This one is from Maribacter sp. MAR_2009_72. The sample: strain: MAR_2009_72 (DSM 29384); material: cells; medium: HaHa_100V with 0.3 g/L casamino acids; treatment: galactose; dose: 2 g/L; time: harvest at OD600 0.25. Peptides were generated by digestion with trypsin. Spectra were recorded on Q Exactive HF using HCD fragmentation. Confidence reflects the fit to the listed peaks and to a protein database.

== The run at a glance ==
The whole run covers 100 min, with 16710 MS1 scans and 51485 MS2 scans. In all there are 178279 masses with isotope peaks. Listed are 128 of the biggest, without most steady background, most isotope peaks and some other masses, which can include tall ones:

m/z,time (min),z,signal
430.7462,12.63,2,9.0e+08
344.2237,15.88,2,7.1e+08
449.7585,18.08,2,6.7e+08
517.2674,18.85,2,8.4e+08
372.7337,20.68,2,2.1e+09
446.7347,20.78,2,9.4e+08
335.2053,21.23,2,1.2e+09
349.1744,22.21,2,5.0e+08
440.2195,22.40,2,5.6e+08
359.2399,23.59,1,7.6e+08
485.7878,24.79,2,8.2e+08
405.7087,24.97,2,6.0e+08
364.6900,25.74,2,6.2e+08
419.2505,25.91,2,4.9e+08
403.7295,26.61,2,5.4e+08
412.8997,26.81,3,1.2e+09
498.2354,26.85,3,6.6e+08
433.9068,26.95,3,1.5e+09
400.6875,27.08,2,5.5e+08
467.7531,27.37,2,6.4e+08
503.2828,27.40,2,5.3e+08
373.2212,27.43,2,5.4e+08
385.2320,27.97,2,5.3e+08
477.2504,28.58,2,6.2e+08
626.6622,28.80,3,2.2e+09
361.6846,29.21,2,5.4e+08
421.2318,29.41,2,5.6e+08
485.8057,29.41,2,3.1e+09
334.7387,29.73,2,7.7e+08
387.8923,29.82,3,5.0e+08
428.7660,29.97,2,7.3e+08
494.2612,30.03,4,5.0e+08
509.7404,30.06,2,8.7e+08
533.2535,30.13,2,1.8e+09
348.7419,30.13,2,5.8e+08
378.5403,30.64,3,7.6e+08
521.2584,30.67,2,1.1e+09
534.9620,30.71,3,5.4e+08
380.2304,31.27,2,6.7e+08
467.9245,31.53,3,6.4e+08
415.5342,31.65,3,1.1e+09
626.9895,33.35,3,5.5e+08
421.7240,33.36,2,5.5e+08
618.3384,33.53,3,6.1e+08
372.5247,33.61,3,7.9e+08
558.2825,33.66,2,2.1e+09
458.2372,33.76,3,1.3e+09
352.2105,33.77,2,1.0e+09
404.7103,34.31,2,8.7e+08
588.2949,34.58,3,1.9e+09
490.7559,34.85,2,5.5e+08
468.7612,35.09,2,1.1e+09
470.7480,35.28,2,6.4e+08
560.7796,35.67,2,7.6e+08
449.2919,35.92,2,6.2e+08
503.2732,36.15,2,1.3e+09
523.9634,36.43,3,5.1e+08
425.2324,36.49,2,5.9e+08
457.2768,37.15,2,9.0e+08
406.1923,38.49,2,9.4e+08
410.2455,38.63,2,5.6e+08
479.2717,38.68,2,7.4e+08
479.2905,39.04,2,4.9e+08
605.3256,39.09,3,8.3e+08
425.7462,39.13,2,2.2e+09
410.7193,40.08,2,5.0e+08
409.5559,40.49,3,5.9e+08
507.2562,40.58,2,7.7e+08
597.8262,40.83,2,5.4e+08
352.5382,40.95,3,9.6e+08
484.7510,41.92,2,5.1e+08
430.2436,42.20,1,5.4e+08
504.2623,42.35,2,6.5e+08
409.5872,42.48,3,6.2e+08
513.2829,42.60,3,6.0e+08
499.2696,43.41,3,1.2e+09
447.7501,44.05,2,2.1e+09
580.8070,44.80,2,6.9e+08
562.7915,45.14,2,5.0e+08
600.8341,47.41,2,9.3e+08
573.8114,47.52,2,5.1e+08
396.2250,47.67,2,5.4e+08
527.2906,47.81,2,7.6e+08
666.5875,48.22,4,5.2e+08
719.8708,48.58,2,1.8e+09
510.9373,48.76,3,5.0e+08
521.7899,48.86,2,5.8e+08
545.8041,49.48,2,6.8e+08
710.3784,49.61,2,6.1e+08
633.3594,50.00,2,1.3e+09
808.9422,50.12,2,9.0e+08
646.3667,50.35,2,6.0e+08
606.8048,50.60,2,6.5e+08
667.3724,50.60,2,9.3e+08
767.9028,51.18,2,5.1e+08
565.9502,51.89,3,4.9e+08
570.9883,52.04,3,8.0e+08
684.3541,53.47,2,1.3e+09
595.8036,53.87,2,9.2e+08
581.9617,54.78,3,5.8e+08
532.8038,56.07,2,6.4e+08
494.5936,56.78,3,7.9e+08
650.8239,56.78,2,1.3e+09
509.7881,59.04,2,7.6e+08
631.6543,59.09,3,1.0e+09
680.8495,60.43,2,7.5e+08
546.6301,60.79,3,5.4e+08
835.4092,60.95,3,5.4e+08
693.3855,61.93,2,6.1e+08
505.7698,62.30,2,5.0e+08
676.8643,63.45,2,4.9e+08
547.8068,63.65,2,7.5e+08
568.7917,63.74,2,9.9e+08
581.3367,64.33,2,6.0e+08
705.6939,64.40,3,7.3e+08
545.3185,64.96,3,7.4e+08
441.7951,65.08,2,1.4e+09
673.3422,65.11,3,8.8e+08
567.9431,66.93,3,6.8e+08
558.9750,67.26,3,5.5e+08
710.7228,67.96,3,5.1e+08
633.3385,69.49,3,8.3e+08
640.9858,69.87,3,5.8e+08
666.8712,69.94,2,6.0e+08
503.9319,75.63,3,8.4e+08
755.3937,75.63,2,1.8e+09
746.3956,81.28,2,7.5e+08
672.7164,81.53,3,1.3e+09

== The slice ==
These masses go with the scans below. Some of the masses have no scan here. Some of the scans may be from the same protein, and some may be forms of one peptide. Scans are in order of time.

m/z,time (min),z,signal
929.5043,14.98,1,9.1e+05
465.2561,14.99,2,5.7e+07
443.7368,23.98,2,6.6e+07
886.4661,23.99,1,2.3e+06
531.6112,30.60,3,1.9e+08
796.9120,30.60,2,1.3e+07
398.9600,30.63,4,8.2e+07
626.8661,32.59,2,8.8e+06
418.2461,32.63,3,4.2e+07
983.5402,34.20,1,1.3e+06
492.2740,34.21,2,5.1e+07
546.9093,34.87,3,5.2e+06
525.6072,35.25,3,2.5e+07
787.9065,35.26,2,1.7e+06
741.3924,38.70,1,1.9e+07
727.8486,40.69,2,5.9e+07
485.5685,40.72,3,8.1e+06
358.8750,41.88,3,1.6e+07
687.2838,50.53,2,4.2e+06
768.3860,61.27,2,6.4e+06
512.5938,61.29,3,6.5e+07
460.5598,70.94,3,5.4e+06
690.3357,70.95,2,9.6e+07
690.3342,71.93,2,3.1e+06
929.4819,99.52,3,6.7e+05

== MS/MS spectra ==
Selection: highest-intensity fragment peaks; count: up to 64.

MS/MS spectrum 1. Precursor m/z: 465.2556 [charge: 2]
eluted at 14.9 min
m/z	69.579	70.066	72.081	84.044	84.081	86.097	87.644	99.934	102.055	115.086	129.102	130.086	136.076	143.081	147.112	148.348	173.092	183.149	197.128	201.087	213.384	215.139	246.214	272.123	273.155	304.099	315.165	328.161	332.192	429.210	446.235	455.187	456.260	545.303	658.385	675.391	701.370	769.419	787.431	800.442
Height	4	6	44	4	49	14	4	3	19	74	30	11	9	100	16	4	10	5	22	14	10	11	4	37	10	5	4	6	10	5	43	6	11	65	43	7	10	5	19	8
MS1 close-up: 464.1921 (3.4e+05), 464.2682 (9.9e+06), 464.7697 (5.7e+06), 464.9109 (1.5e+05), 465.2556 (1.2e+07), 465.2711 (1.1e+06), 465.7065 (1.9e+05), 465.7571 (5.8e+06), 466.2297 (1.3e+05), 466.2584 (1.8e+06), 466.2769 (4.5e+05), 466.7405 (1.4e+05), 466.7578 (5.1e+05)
Ion assignments: 147.112 (y1 +K); 332.192 (y3 +NA); 446.235 (y4 +N); 545.303 (y5 +V); 273.155 (y5^2); 658.385 (y6 +I); 787.431 (y7 +E); 143.081 (b2 +AA); 272.123 (b3 +E); 129.102 (y1-H2O); 130.086 (y1-NH3); 315.165 (y3-NH3); 429.210 (y4-NH3); 769.419 (y7-H2O); 115.086 (a2); 173.092 (internal AE-CO); 201.087 (internal AE); 328.161 (internal VNN); 72.081 (immonium V); 84.044 (immonium E-H2O); 84.081 (immonium K-NH3); 86.097 (immonium L/I); 102.055 (immonium E)
Proposed peptide: AAEIVNNAK
Match probability: 99%

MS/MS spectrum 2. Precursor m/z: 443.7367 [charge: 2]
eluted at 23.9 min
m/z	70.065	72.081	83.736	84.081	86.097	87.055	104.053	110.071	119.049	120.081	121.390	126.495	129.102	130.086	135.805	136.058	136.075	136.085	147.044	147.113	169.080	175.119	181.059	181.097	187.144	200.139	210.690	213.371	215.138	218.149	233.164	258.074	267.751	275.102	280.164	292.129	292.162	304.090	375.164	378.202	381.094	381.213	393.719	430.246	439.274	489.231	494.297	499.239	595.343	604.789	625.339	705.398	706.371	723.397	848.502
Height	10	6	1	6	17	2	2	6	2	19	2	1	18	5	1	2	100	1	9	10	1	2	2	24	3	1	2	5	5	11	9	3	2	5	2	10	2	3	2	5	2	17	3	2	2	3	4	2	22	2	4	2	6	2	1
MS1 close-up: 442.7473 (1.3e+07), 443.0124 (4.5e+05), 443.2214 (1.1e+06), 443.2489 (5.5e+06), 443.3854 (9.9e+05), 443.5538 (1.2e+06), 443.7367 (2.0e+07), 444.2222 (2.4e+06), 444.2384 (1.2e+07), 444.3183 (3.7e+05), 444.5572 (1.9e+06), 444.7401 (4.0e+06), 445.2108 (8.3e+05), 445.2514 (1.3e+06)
Ion assignments: 147.113 (y1 +K); 218.149 (y2 +A); 381.213 (y3 +Y); 494.297 (y4 +I); 595.343 (y5 +T); 723.397 (y6 +Q); 292.129 (b2 +YQ); 129.102 (y1-H2O); 130.086 (y1-NH3); 200.139 (y2-H2O); 705.398 (y6-H2O); 706.371 (y6-NH3); 275.102 (b2-NH3); 375.164 (b3-H2O); 489.231 (b4-NH3); 187.144 (internal TI-CO); 215.138 (internal TI); 378.202 (internal TIY); 84.081 (immonium K-NH3); 86.097 (immonium L/I); 136.075 (immonium Y)
Proposed peptide: YQTIYAK
Match probability: 99%

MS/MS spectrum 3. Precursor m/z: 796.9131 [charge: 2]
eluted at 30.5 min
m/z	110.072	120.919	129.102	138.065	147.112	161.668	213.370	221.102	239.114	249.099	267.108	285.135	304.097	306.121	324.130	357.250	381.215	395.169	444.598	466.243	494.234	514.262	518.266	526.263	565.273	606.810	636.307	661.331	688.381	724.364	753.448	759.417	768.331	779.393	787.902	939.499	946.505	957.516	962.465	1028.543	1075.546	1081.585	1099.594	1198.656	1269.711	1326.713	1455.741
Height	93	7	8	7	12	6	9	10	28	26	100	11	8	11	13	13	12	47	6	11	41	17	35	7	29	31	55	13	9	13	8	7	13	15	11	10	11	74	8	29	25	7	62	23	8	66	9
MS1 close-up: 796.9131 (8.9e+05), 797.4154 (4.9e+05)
Ion assignments: 147.112 (y1 +K); 381.215 (y3 +FS); 518.266 (y4 +H); 688.381 (y6 +GL); 759.417 (y7 +A); 957.516 (y9 +PT); 1028.543 (y10 +A); 1099.594 (y11 +A); 1198.656 (y12 +V); 1269.711 (y13 +A); 1326.713 (y14 +G); 1455.741 (y15 +E); 267.108 (b2 +HE); 324.130 (b3 +G); 395.169 (b4 +A); 494.234 (b5 +V); 565.273 (b6 +A); 636.307 (b7 +A); 962.465 (b11); 1075.546 (b12 +L); 606.810 (b13^2 +H); 129.102 (y1-H2O); 939.499 (y9-H2O); 1081.585 (y11-H2O); 249.099 (b2-H2O); 306.121 (b3-H2O); 239.114 (a2); 466.243 (a5); 787.902 (precursor-H2O^2); 285.135 (internal HF); 110.072 (immonium H)
Proposed peptide: HEGAVAAPTAGLHFSK
Match probability: 99%

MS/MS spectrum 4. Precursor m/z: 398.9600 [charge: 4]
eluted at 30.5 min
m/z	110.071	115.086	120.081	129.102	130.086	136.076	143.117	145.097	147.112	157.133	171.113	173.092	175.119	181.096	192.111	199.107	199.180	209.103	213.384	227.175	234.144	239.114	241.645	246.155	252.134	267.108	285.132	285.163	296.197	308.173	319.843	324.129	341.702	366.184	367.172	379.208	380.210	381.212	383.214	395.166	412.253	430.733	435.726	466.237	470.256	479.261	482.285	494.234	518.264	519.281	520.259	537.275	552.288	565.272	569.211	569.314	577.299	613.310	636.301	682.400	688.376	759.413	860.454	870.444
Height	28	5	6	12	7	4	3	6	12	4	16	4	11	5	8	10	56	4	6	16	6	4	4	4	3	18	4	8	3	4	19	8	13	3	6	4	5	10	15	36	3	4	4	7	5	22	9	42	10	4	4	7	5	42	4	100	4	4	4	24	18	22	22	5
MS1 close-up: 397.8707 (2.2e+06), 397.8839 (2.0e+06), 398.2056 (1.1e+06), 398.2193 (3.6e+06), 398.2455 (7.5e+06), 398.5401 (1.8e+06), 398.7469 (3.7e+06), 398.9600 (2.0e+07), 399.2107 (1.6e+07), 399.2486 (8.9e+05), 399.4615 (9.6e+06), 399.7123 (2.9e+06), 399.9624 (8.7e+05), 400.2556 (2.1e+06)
Same neutral mass as scan 3, in a different charge state and at about the same time. The peaks in common include that scan's b3, b4, b5, b6, y1, y3, y6 and y7.
Ion assignments: 147.112 (y1 +K); 234.144 (y2 +S); 381.212 (y3 +F); 688.376 (y6 +GLH); 759.413 (y7 +A); 380.210 (y7^2); 860.454 (y8 +T); 430.733 (y8^2); 479.261 (y9^2 +P); 319.843 (y9^3); 267.108 (b2 +HE); 324.129 (b3 +G); 395.166 (b4 +A); 494.234 (b5 +V); 565.272 (b6 +A); 129.102 (y1-H2O); 130.086 (y1-NH3); 470.256 (y9-H2O^2); 239.114 (a2); 367.172 (a4); 466.237 (a5); 537.275 (a6); 143.117 (internal AV-CO); 145.097 (internal TA-CO); 171.113 (internal AV); 173.092 (internal TA); 181.096 (internal PT-H2O); 199.107 (internal PT); 285.132 (internal HF); 308.173 (internal GLH); 379.208 (internal AGLH); 110.071 (immonium H); 120.081 (immonium F)
Proposed peptide: HEGAVAAPTAGLHFSK
Match probability: 99%

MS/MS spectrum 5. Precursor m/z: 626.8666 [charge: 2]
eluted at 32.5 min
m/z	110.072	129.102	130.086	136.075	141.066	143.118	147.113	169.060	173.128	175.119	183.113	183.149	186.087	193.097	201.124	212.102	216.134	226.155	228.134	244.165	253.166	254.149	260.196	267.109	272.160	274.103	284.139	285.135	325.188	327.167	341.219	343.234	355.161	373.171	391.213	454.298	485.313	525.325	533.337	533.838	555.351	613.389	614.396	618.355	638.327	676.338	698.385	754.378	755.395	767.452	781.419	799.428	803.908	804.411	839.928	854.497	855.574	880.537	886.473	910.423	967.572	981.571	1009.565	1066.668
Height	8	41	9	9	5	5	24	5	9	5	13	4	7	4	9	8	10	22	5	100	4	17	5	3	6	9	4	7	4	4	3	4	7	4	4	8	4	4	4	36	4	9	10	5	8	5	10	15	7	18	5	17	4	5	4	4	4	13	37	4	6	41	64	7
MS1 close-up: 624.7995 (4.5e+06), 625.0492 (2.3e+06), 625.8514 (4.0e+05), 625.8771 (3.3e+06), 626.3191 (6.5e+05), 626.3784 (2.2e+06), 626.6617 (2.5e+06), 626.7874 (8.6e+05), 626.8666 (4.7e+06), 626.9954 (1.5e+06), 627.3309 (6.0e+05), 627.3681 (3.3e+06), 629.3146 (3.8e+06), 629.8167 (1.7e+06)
Ion assignments: 147.113 (y1 +K); 244.165 (y2 +P); 454.298 (y4 +PL); 555.351 (y5 +T); 854.497 (y8 +LGE); 698.385 (b6); 799.428 (b7 +T); 1009.565 (b9 +PL); 129.102 (y1-H2O); 130.086 (y1-NH3); 226.155 (y2-H2O); 253.166 (b2-NH3); 781.419 (b7-H2O); 391.213 (b7-H2O^2); 981.571 (a9); 618.355 (precursor-NH3^2)
Proposed peptide: LRELGETPLPK
Match probability: 99%

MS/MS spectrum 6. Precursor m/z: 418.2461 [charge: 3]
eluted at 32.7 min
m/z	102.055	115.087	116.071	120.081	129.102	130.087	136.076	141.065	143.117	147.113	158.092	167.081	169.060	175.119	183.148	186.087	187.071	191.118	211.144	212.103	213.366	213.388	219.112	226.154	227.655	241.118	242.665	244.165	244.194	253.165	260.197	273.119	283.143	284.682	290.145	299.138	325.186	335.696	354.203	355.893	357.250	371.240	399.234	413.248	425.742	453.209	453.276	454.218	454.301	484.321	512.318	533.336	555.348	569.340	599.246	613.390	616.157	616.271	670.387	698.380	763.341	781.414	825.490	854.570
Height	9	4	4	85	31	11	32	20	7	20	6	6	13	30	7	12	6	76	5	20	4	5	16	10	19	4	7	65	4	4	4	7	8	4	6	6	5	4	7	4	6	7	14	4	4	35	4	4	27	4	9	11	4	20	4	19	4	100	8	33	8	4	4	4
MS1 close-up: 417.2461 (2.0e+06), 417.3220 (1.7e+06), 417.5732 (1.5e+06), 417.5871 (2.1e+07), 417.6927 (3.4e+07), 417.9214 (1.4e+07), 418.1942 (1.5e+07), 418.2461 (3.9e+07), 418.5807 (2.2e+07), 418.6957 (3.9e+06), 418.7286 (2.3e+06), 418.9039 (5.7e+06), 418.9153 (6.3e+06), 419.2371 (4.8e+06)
Same neutral mass as scan 5, at another charge and at about the same time. Recurring here: scan 5's b6, y1, y2, y4 and y5.
Ion assignments: 147.113 (y1 +K); 244.165 (y2 +P); 357.250 (y3 +L); 454.301 (y4 +P); 227.655 (y4^2); 555.348 (y5 +T); 399.234 (b3 +LRE); 512.318 (b4 +L); 569.340 (b5 +G); 698.380 (b6 +E); 129.102 (y1-H2O); 130.087 (y1-NH3); 226.154 (y2-H2O); 253.165 (b2-NH3); 191.118 (b3-H2O^2); 781.414 (b7-H2O); 371.240 (a3); 484.321 (a4); 670.387 (a6); 102.055 (immonium E)
Proposed peptide: LRELGETPLPK
Match probability: 99%

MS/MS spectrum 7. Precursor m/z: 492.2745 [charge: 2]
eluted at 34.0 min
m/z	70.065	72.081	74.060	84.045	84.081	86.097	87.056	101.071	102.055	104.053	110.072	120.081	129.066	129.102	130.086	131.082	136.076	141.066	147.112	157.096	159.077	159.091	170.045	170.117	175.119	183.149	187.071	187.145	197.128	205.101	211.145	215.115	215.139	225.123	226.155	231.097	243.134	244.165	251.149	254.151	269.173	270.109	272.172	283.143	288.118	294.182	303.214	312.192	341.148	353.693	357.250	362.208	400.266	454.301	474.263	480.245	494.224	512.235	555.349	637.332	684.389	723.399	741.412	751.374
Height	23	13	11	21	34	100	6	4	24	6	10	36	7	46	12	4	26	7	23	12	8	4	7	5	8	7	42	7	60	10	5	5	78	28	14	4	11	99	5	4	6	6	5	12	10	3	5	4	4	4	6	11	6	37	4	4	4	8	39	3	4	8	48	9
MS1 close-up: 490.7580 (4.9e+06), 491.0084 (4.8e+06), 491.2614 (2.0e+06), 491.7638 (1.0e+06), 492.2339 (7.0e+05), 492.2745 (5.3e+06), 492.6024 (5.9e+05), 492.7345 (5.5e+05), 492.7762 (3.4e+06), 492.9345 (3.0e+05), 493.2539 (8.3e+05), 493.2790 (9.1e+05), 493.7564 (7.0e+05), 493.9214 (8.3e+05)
Relative to scan 6, this peptide measures about 269.18 Da lighter. Recurring here: that scan's y1, y2, y3, y4 and y5. Shifted by that mass: that scan's b4 to 243.134 (b2 here).
Ion assignments: 147.112 (y1 +K); 244.165 (y2 +P); 357.250 (y3 +L); 454.301 (y4 +P); 555.349 (y5 +T); 684.389 (y6 +E); 741.412 (y7 +G); 243.134 (b2 +EL); 129.102 (y1-H2O); 130.086 (y1-NH3); 226.155 (y2-H2O); 269.173 (y5-H2O^2); 723.399 (y7-H2O); 362.208 (y7-H2O^2); 225.123 (b2-H2O); 512.235 (b5-H2O); 102.055 (a1); 215.139 (a2); 159.077 (internal GE-CO); 183.149 (internal PL-CO); 187.071 (internal GE); 211.145 (internal PL); 231.097 (internal ET); 270.109 (internal GET-H2O); 288.118 (internal GET); 294.182 (internal TPL-H2O); 312.192 (internal TPL); 70.065 (immonium P); 74.060 (immonium T); 84.045 (immonium E-H2O); 84.081 (immonium K-NH3); 86.097 (immonium L/I)
Proposed peptide: ELGETPLPK
Match probability: 99%

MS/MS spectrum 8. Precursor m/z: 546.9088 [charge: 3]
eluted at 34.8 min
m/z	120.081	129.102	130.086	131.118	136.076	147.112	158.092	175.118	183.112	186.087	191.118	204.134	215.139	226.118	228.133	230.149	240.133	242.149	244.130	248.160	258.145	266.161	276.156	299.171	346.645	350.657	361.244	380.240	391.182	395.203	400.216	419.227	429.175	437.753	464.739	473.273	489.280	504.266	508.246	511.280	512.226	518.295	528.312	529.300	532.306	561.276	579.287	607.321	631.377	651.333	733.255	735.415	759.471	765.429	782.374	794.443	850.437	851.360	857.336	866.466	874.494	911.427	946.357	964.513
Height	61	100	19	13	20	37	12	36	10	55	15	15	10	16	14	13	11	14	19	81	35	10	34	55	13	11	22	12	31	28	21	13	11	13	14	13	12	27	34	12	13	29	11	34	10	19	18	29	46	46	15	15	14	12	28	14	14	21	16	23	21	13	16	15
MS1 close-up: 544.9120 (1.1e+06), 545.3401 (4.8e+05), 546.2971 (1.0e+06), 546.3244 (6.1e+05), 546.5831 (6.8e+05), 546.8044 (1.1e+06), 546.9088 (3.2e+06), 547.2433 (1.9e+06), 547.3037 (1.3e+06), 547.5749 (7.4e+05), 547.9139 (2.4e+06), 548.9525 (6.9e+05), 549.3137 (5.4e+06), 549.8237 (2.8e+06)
Ion assignments: 147.112 (y1 +K); 276.156 (y2 +E); 391.182 (y3 +D); 504.266 (y4 +I); 651.333 (y5 +F); 782.374 (y6 +M); 266.161 (b2 +HK); 512.226 (b4 +MD); 857.336 (b7 +SEE); 429.175 (b7^2); 129.102 (y1-H2O); 130.086 (y1-NH3); 258.145 (y2-H2O); 120.081 (immonium F)
Proposed peptide: HKMDSEEMFIDEK
Match probability: 99%

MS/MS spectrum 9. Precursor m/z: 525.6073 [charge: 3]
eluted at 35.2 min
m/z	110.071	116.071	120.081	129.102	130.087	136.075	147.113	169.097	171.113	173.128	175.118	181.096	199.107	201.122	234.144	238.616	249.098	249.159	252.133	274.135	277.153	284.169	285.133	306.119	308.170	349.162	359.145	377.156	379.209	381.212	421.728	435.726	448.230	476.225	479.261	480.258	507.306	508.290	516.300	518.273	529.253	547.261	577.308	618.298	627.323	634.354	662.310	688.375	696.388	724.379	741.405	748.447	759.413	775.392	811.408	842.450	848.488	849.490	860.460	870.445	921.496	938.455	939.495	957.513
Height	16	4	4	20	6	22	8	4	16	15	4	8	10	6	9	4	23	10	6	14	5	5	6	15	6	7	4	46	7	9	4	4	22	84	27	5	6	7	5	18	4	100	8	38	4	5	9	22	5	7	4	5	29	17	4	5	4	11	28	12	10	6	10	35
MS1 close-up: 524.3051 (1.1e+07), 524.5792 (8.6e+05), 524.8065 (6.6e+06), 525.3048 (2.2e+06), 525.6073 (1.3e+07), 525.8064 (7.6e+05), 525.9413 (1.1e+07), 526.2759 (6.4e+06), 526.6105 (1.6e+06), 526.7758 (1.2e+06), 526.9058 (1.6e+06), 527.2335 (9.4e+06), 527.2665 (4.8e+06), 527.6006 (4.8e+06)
Compared with scan 4, the neutral mass is about 18.01 Da lighter. Recurring here: that scan's y1, y2, y3, y6, y7, y8 and y9^2. Shifted by that mass: scan 4's b2 to 249.098, b3 to 306.119, b4 to 377.156, b5 to 476.225, b6 to 547.261.
Ion assignments: 147.113 (y1 +K); 234.144 (y2 +S); 381.212 (y3 +F); 518.273 (y4 +H); 688.375 (y6 +GL); 759.413 (y7 +A); 860.460 (y8 +T); 957.513 (y9 +P); 479.261 (y9^2); 249.098 (b2 +HE(-18.01)); 306.119 (b3 +G); 377.156 (b4 +A); 476.225 (b5 +V); 238.616 (b5^2); 547.261 (b6 +A); 274.135 (b6^2); 618.298 (b7 +A); 129.102 (y1-H2O); 130.087 (y1-NH3); 741.405 (y7-H2O); 842.450 (y8-H2O); 421.728 (y8-H2O^2); 939.495 (y9-H2O); 359.145 (b4-H2O); 529.253 (b6-H2O); 349.162 (a4); 448.230 (a5); 169.097 (internal AP); 171.113 (internal AV); 181.096 (internal PT-H2O); 199.107 (internal PT); 285.133 (internal HF); 308.170 (internal GLH); 379.209 (internal AGLH); 577.308 (internal PTAGLH); 110.071 (immonium H); 120.081 (immonium F)
Proposed peptide: HE(-18.01)GAVAAPTAGLHFSK
Match probability: 90%

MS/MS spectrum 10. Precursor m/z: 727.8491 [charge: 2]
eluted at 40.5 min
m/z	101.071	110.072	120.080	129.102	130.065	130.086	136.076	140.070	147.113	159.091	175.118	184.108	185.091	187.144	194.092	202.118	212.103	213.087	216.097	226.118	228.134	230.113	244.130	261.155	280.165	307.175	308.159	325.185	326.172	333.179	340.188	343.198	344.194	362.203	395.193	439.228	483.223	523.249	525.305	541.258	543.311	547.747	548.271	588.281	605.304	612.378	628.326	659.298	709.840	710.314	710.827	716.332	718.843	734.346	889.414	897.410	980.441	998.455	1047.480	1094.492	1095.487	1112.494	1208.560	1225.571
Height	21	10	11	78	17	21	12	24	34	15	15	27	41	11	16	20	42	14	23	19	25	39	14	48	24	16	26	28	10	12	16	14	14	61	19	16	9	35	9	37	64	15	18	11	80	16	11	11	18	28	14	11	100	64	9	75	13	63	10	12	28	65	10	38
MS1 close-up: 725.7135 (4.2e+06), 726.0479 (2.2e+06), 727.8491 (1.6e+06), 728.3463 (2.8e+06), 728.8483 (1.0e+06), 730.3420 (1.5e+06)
Ion assignments: 147.113 (y1 +K); 261.155 (y2 +N); 362.203 (y3 +T); 605.304 (y5 +GW); 734.346 (y6 +E); 897.410 (y7 +Y); 998.455 (y8 +T); 1112.494 (y9 +N); 1225.571 (y10 +L); 230.113 (b2 +QT); 343.198 (b3 +L); 129.102 (y1-H2O); 130.086 (y1-NH3); 244.130 (y2-NH3); 344.194 (y3-H2O); 588.281 (y5-NH3); 716.332 (y6-H2O); 980.441 (y8-H2O); 1094.492 (y9-H2O); 547.747 (y9-H2O^2); 1208.560 (y10-NH3); 212.103 (b2-H2O); 213.087 (b2-NH3); 325.185 (b3-H2O); 326.172 (b3-NH3); 439.228 (b4-H2O); 541.258 (b5-NH3); 101.071 (a1); 202.118 (a2); 718.843 (precursor-H2O^2); 216.097 (internal NT); 228.134 (internal LN); 136.076 (immonium Y); 159.091 (immonium W)
Proposed peptide: QTLNTYEGWTNK
Match probability: 99%

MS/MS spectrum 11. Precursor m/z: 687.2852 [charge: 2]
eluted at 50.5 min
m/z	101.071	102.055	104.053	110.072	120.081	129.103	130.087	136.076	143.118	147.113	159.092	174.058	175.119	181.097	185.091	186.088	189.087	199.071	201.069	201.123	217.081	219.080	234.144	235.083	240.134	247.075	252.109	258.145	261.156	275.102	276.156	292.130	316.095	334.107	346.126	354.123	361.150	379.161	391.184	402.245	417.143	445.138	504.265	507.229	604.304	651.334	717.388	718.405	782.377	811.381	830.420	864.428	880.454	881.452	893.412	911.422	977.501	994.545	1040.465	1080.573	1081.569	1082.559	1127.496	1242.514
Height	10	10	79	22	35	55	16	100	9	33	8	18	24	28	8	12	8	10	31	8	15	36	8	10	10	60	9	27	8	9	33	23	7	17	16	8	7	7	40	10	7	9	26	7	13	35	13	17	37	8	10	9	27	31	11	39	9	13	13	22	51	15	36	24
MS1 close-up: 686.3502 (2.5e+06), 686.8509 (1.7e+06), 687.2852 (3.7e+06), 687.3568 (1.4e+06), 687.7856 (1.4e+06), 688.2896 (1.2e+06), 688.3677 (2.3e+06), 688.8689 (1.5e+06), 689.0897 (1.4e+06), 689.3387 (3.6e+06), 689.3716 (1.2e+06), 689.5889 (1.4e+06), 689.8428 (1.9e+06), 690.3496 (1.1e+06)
Compared with scan 8, the neutral mass is about 265.15 Da lighter. The peaks in common include scan 8's y1, y2, y3, y4, y5 and y6. Moved by the same mass: scan 8's b4 to 247.075 (b2 here).
Ion assignments: 147.113 (y1 +K); 276.156 (y2 +E); 391.184 (y3 +D); 504.265 (y4 +I); 651.334 (y5 +F); 782.377 (y6 +M); 911.422 (y7 +E); 1040.465 (y8 +E); 1127.496 (y9 +S); 1242.514 (y10 +D); 247.075 (b2 +MD); 334.107 (b3 +S); 129.103 (y1-H2O); 130.087 (y1-NH3); 258.145 (y2-H2O); 893.412 (y7-H2O); 316.095 (b3-H2O); 445.138 (b4-H2O); 219.080 (a2); 189.087 (internal SE-CO); 199.071 (internal SE-H2O); 217.081 (internal SE); 346.126 (internal SEE); 507.229 (internal MFID); 102.055 (immonium E); 104.053 (immonium M); 120.081 (immonium F)
Proposed peptide: MDSEEMFIDEK
Match probability: 99%

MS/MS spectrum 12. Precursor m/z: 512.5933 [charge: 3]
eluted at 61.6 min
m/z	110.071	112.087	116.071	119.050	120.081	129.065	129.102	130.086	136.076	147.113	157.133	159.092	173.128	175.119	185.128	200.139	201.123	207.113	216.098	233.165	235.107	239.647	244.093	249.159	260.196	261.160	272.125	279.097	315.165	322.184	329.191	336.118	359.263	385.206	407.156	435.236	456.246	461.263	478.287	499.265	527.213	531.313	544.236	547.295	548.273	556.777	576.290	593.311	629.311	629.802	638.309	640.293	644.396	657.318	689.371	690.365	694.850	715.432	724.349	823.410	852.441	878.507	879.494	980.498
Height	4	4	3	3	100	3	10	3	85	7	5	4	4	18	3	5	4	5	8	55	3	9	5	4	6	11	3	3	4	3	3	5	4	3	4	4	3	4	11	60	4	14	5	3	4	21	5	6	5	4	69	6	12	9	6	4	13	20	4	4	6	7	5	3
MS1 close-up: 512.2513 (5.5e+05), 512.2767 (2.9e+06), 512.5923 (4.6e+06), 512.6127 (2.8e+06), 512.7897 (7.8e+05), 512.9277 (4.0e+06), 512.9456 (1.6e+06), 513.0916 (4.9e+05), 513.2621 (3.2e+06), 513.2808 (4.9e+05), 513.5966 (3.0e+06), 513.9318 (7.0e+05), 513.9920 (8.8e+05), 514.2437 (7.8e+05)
Ion assignments: 175.119 (y1 +R); 478.287 (y3 +FR); 239.647 (y3^2); 593.311 (y4 +D); 435.236 (y6^2 +YL); 499.265 (y8^2 +GA); 556.777 (y9^2 +D); 638.309 (y10^2 +Y); 694.850 (y11^2 +L); 261.160 (b2 +FL); 461.263 (y3-NH3); 576.290 (y4-NH3); 689.371 (y5-NH3); 852.441 (y6-NH3); 980.498 (y8-NH3); 629.311 (y10-H2O^2); 629.802 (y10-NH3^2); 233.165 (a2); 129.065 (internal GA); 207.113 (internal AY-CO); 235.107 (internal AY); 244.093 (internal DGA); 279.097 (internal YD); 336.118 (internal YDG); 407.156 (internal YDGA); 112.087 (immonium R-NH3); 120.081 (immonium F); 136.076 (immonium Y)
Proposed peptide: FLYDGAYLDFRR
Match probability: 99%
Looks chimeric with: TNVDNIYAIGDVIK, charge 3, m/z 512.28; its peaks: 147.113 (y1); 216.098 (b2); 260.196 (y2); 315.165 (b3); 359.263 (y3); 531.313 (y5); 544.236 (b5); 644.396 (y6); 657.318 (b6); 715.432 (y7)

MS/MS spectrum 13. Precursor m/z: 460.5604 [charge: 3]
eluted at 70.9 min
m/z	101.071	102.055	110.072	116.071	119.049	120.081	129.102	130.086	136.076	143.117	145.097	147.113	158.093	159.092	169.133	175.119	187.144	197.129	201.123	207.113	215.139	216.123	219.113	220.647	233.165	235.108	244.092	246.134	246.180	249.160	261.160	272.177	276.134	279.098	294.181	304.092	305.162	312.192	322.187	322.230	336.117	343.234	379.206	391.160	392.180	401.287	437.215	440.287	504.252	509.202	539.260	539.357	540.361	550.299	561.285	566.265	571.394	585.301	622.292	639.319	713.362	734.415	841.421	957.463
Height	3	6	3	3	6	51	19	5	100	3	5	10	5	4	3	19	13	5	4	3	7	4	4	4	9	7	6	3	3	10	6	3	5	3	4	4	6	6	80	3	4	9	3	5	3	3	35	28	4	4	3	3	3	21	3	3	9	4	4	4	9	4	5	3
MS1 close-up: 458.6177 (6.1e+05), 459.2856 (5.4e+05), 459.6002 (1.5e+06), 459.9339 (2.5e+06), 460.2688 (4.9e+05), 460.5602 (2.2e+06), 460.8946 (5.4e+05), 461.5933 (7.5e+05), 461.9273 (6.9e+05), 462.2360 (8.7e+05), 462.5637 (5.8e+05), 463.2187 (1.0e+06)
Compared with scan 12, this peptide measures about 156.10 Da lighter. Shared peaks include that scan's b2 and y1. Shifted by that mass: scan 12's y3 to 322.187 (y2 here), y4 to 437.215 (y3 here).
Ion assignments: 175.119 (y1 +R); 322.187 (y2 +F); 437.215 (y3 +D); 219.113 (y3^2); 550.299 (y4 +L); 713.362 (y5 +Y); 841.421 (y7 +GA); 261.160 (b2 +FL); 158.093 (y1-NH3); 305.162 (y2-NH3); 233.165 (a2); 207.113 (internal AY-CO); 235.108 (internal AY); 244.092 (internal DGA); 279.098 (internal YD); 336.117 (internal YDG); 392.180 (internal LYD); 120.081 (immonium F); 136.076 (immonium Y)
Proposed peptide: FLYDGAYLDFR
Match probability: 99%

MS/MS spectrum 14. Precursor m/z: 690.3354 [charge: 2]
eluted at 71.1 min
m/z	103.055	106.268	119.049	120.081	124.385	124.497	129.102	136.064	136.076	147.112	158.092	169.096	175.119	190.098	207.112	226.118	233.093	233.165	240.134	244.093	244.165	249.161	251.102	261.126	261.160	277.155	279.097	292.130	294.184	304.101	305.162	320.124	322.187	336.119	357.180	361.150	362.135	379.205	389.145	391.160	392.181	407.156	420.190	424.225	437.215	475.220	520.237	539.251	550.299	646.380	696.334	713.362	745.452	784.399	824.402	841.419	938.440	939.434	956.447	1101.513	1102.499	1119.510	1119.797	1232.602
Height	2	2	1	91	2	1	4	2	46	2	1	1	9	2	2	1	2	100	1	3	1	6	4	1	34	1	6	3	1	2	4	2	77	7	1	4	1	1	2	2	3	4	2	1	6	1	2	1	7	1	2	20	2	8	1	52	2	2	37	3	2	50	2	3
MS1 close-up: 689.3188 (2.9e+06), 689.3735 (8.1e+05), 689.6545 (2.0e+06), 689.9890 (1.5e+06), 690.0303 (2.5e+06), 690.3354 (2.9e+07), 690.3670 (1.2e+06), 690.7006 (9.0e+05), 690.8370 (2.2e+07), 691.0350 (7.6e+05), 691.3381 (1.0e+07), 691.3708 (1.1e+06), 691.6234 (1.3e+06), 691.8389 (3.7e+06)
Same neutral mass as scan 13, in a different charge state and at about the same time. Recurring here: that scan's b2, y1, y2, y3, y4, y5 and y7.
Ion assignments: 175.119 (y1 +R); 322.187 (y2 +F); 437.215 (y3 +D); 550.299 (y4 +L); 713.362 (y5 +Y); 357.180 (y5^2); 784.399 (y6 +A); 841.419 (y7 +G); 956.447 (y8 +D); 1119.510 (y9 +Y); 1232.602 (y10 +L); 261.160 (b2 +FL); 424.225 (b3 +Y); 539.251 (b4 +D); 158.092 (y1-NH3); 305.162 (y2-NH3); 420.190 (y3-NH3); 696.334 (y5-NH3); 938.440 (y8-H2O); 233.165 (a2); 244.093 (internal DGA); 249.161 (internal LY-CO); 251.102 (internal YD-CO); 277.155 (internal LY); 279.097 (internal YD); 292.130 (internal GAY); 336.119 (internal YDG); 392.181 (internal LYD); 407.156 (internal YDGA); 120.081 (immonium F); 136.076 (immonium Y)
Proposed peptide: FLYDGAYLDFR
Match probability: 99%

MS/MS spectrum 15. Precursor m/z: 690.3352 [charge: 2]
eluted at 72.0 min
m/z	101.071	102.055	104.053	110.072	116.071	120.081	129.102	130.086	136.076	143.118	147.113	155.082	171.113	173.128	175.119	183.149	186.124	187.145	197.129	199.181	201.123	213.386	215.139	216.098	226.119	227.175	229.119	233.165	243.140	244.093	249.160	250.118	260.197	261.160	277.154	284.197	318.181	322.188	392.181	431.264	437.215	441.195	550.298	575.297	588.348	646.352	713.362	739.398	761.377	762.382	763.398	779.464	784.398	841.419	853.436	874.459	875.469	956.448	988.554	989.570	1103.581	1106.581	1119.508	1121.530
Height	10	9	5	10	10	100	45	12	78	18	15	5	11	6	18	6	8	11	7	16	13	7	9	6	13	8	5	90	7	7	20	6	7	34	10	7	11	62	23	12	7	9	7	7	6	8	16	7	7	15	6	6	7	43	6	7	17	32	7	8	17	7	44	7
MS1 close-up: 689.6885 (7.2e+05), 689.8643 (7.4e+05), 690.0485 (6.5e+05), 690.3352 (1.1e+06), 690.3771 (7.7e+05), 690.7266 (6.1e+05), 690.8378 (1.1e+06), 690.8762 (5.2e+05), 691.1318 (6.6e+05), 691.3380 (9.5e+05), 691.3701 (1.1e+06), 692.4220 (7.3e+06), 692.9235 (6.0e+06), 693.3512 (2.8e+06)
The same precursor as scan 14. Shared peaks include scan 14's y2, y3, y4, y5, y6, y7, y8 and y9.
Ion assignments: 175.119 (y1 +R); 322.188 (y2 +F); 437.215 (y3 +D); 550.298 (y4 +L); 713.362 (y5 +Y); 784.398 (y6 +A); 841.419 (y7 +G); 956.448 (y8 +D); 1119.508 (y9 +Y); 261.160 (b2 +FL); 233.165 (a2); 201.123 (internal LD-CO); 229.119 (internal LD); 244.093 (internal DGA); 249.160 (internal LY-CO); 277.154 (internal LY); 392.181 (internal LYD); 120.081 (immonium F); 136.076 (immonium Y)
Proposed peptide: FLYDGAYLDFR
Match probability: 99%

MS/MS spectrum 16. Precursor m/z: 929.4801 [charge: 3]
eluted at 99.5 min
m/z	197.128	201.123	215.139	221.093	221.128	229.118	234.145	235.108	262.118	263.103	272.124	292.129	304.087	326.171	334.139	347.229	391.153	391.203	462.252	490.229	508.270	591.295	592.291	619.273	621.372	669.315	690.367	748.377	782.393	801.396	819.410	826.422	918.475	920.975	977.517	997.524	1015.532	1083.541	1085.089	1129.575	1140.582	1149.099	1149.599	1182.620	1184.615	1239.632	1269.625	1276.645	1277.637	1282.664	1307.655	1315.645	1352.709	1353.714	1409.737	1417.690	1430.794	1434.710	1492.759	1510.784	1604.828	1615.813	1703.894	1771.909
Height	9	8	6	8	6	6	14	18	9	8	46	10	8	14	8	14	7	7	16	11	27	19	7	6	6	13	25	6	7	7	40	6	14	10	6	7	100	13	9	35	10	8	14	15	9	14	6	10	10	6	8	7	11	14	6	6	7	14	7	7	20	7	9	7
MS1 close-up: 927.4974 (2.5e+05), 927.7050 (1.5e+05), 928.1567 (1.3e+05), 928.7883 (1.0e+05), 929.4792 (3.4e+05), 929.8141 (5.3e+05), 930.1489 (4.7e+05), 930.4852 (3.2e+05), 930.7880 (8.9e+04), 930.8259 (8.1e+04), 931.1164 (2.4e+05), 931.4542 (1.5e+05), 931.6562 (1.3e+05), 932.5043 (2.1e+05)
Ion assignments: 234.145 (y2 +SK); 347.229 (y3 +L); 462.252 (y4 +D); 591.295 (y5 +E); 690.367 (y6 +V); 819.410 (y7 +E); 918.475 (y8 +V); 1015.532 (y9 +P); 508.270 (y9^2); 1129.575 (y10 +N); 1276.645 (y11 +F); 1434.710 (y13 +GT); 1604.828 (y15 +GL); 1703.894 (y16 +V); 920.975 (y17^2 +H); 977.517 (y18^2 +L); 1149.099 (y21^2 +ELT); 1184.615 (y22^2 +A); 272.124 (b3 +GVD); 490.229 (b5 +FA); 619.273 (b6 +E); 1083.541 (b10); 1182.620 (b11 +V); 1239.632 (b12 +G); 1352.709 (b13 +L); 1409.737 (b14 +G); 1510.784 (b15 +T); 1771.909 (b17 +FN); 801.396 (y7-H2O); 997.524 (y9-H2O); 1417.690 (y13-NH3); 1140.582 (y21-NH3^2); 1492.759 (b15-H2O); 197.128 (internal PV); 201.123 (internal LS); 215.139 (internal LT); 229.118 (internal VE); 235.108 (internal DF-CO); 262.118 (internal FN); 263.103 (internal DF); 326.171 (internal PVE); 334.139 (internal DFA); 1149.599 (y21^2+i); 1277.637 (y11+i); 1353.714 (b13+i)
Proposed peptide: GVDFAELTLHVGLGTFNPVEVEDLSK
Match probability: 99%

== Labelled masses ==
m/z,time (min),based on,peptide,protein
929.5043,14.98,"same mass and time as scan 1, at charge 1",AAEIVNNAK,queA
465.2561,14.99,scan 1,AAEIVNNAK,queA
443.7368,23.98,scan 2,YQTIYAK,queA
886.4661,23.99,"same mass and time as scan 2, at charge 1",YQTIYAK,queA
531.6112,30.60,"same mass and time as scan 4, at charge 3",HEGAVAAPTAGLHFSK,queA
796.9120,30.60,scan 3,HEGAVAAPTAGLHFSK,queA
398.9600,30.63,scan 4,HEGAVAAPTAGLHFSK,queA
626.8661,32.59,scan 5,LRELGETPLPK,queA
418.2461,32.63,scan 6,LRELGETPLPK,queA
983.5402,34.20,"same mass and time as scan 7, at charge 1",ELGETPLPK,queA
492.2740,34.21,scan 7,ELGETPLPK,queA
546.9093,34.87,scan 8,HKMDSEEMFIDEK,queA
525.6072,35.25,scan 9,HE(-18.01)GAVAAPTAGLHFSK,queA
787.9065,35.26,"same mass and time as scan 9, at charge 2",HE(-18.01)GAVAAPTAGLHFSK,queA
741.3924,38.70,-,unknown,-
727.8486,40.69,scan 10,QTLNTYEGWTNK,queA
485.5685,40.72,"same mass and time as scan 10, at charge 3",QTLNTYEGWTNK,queA
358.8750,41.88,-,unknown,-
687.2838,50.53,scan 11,MDSEEMFIDEK,queA
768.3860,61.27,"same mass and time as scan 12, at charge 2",FLYDGAYLDFRR,queA
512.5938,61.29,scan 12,FLYDGAYLDFRR,queA
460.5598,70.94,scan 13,FLYDGAYLDFR,queA
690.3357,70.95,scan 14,FLYDGAYLDFR,queA
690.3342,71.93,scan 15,FLYDGAYLDFR,queA
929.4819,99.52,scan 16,GVDFAELTLHVGLGTFNPVEVEDLSK,queA

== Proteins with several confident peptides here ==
- Scans 1, 2, 3, 4, 5, 6, 7, 8, 9, 10, 11, 12, 13, 14, 15 and 16: 11 peptides of S-adenosylmethionine:tRNA ribosyltransferase-isomerase (queA, A0A1H4JHN1, Maribacter dokdonensis). These scans cover residues 135-146, 148-158, 172-194, 204-251 and 276-287 of its 349 residues.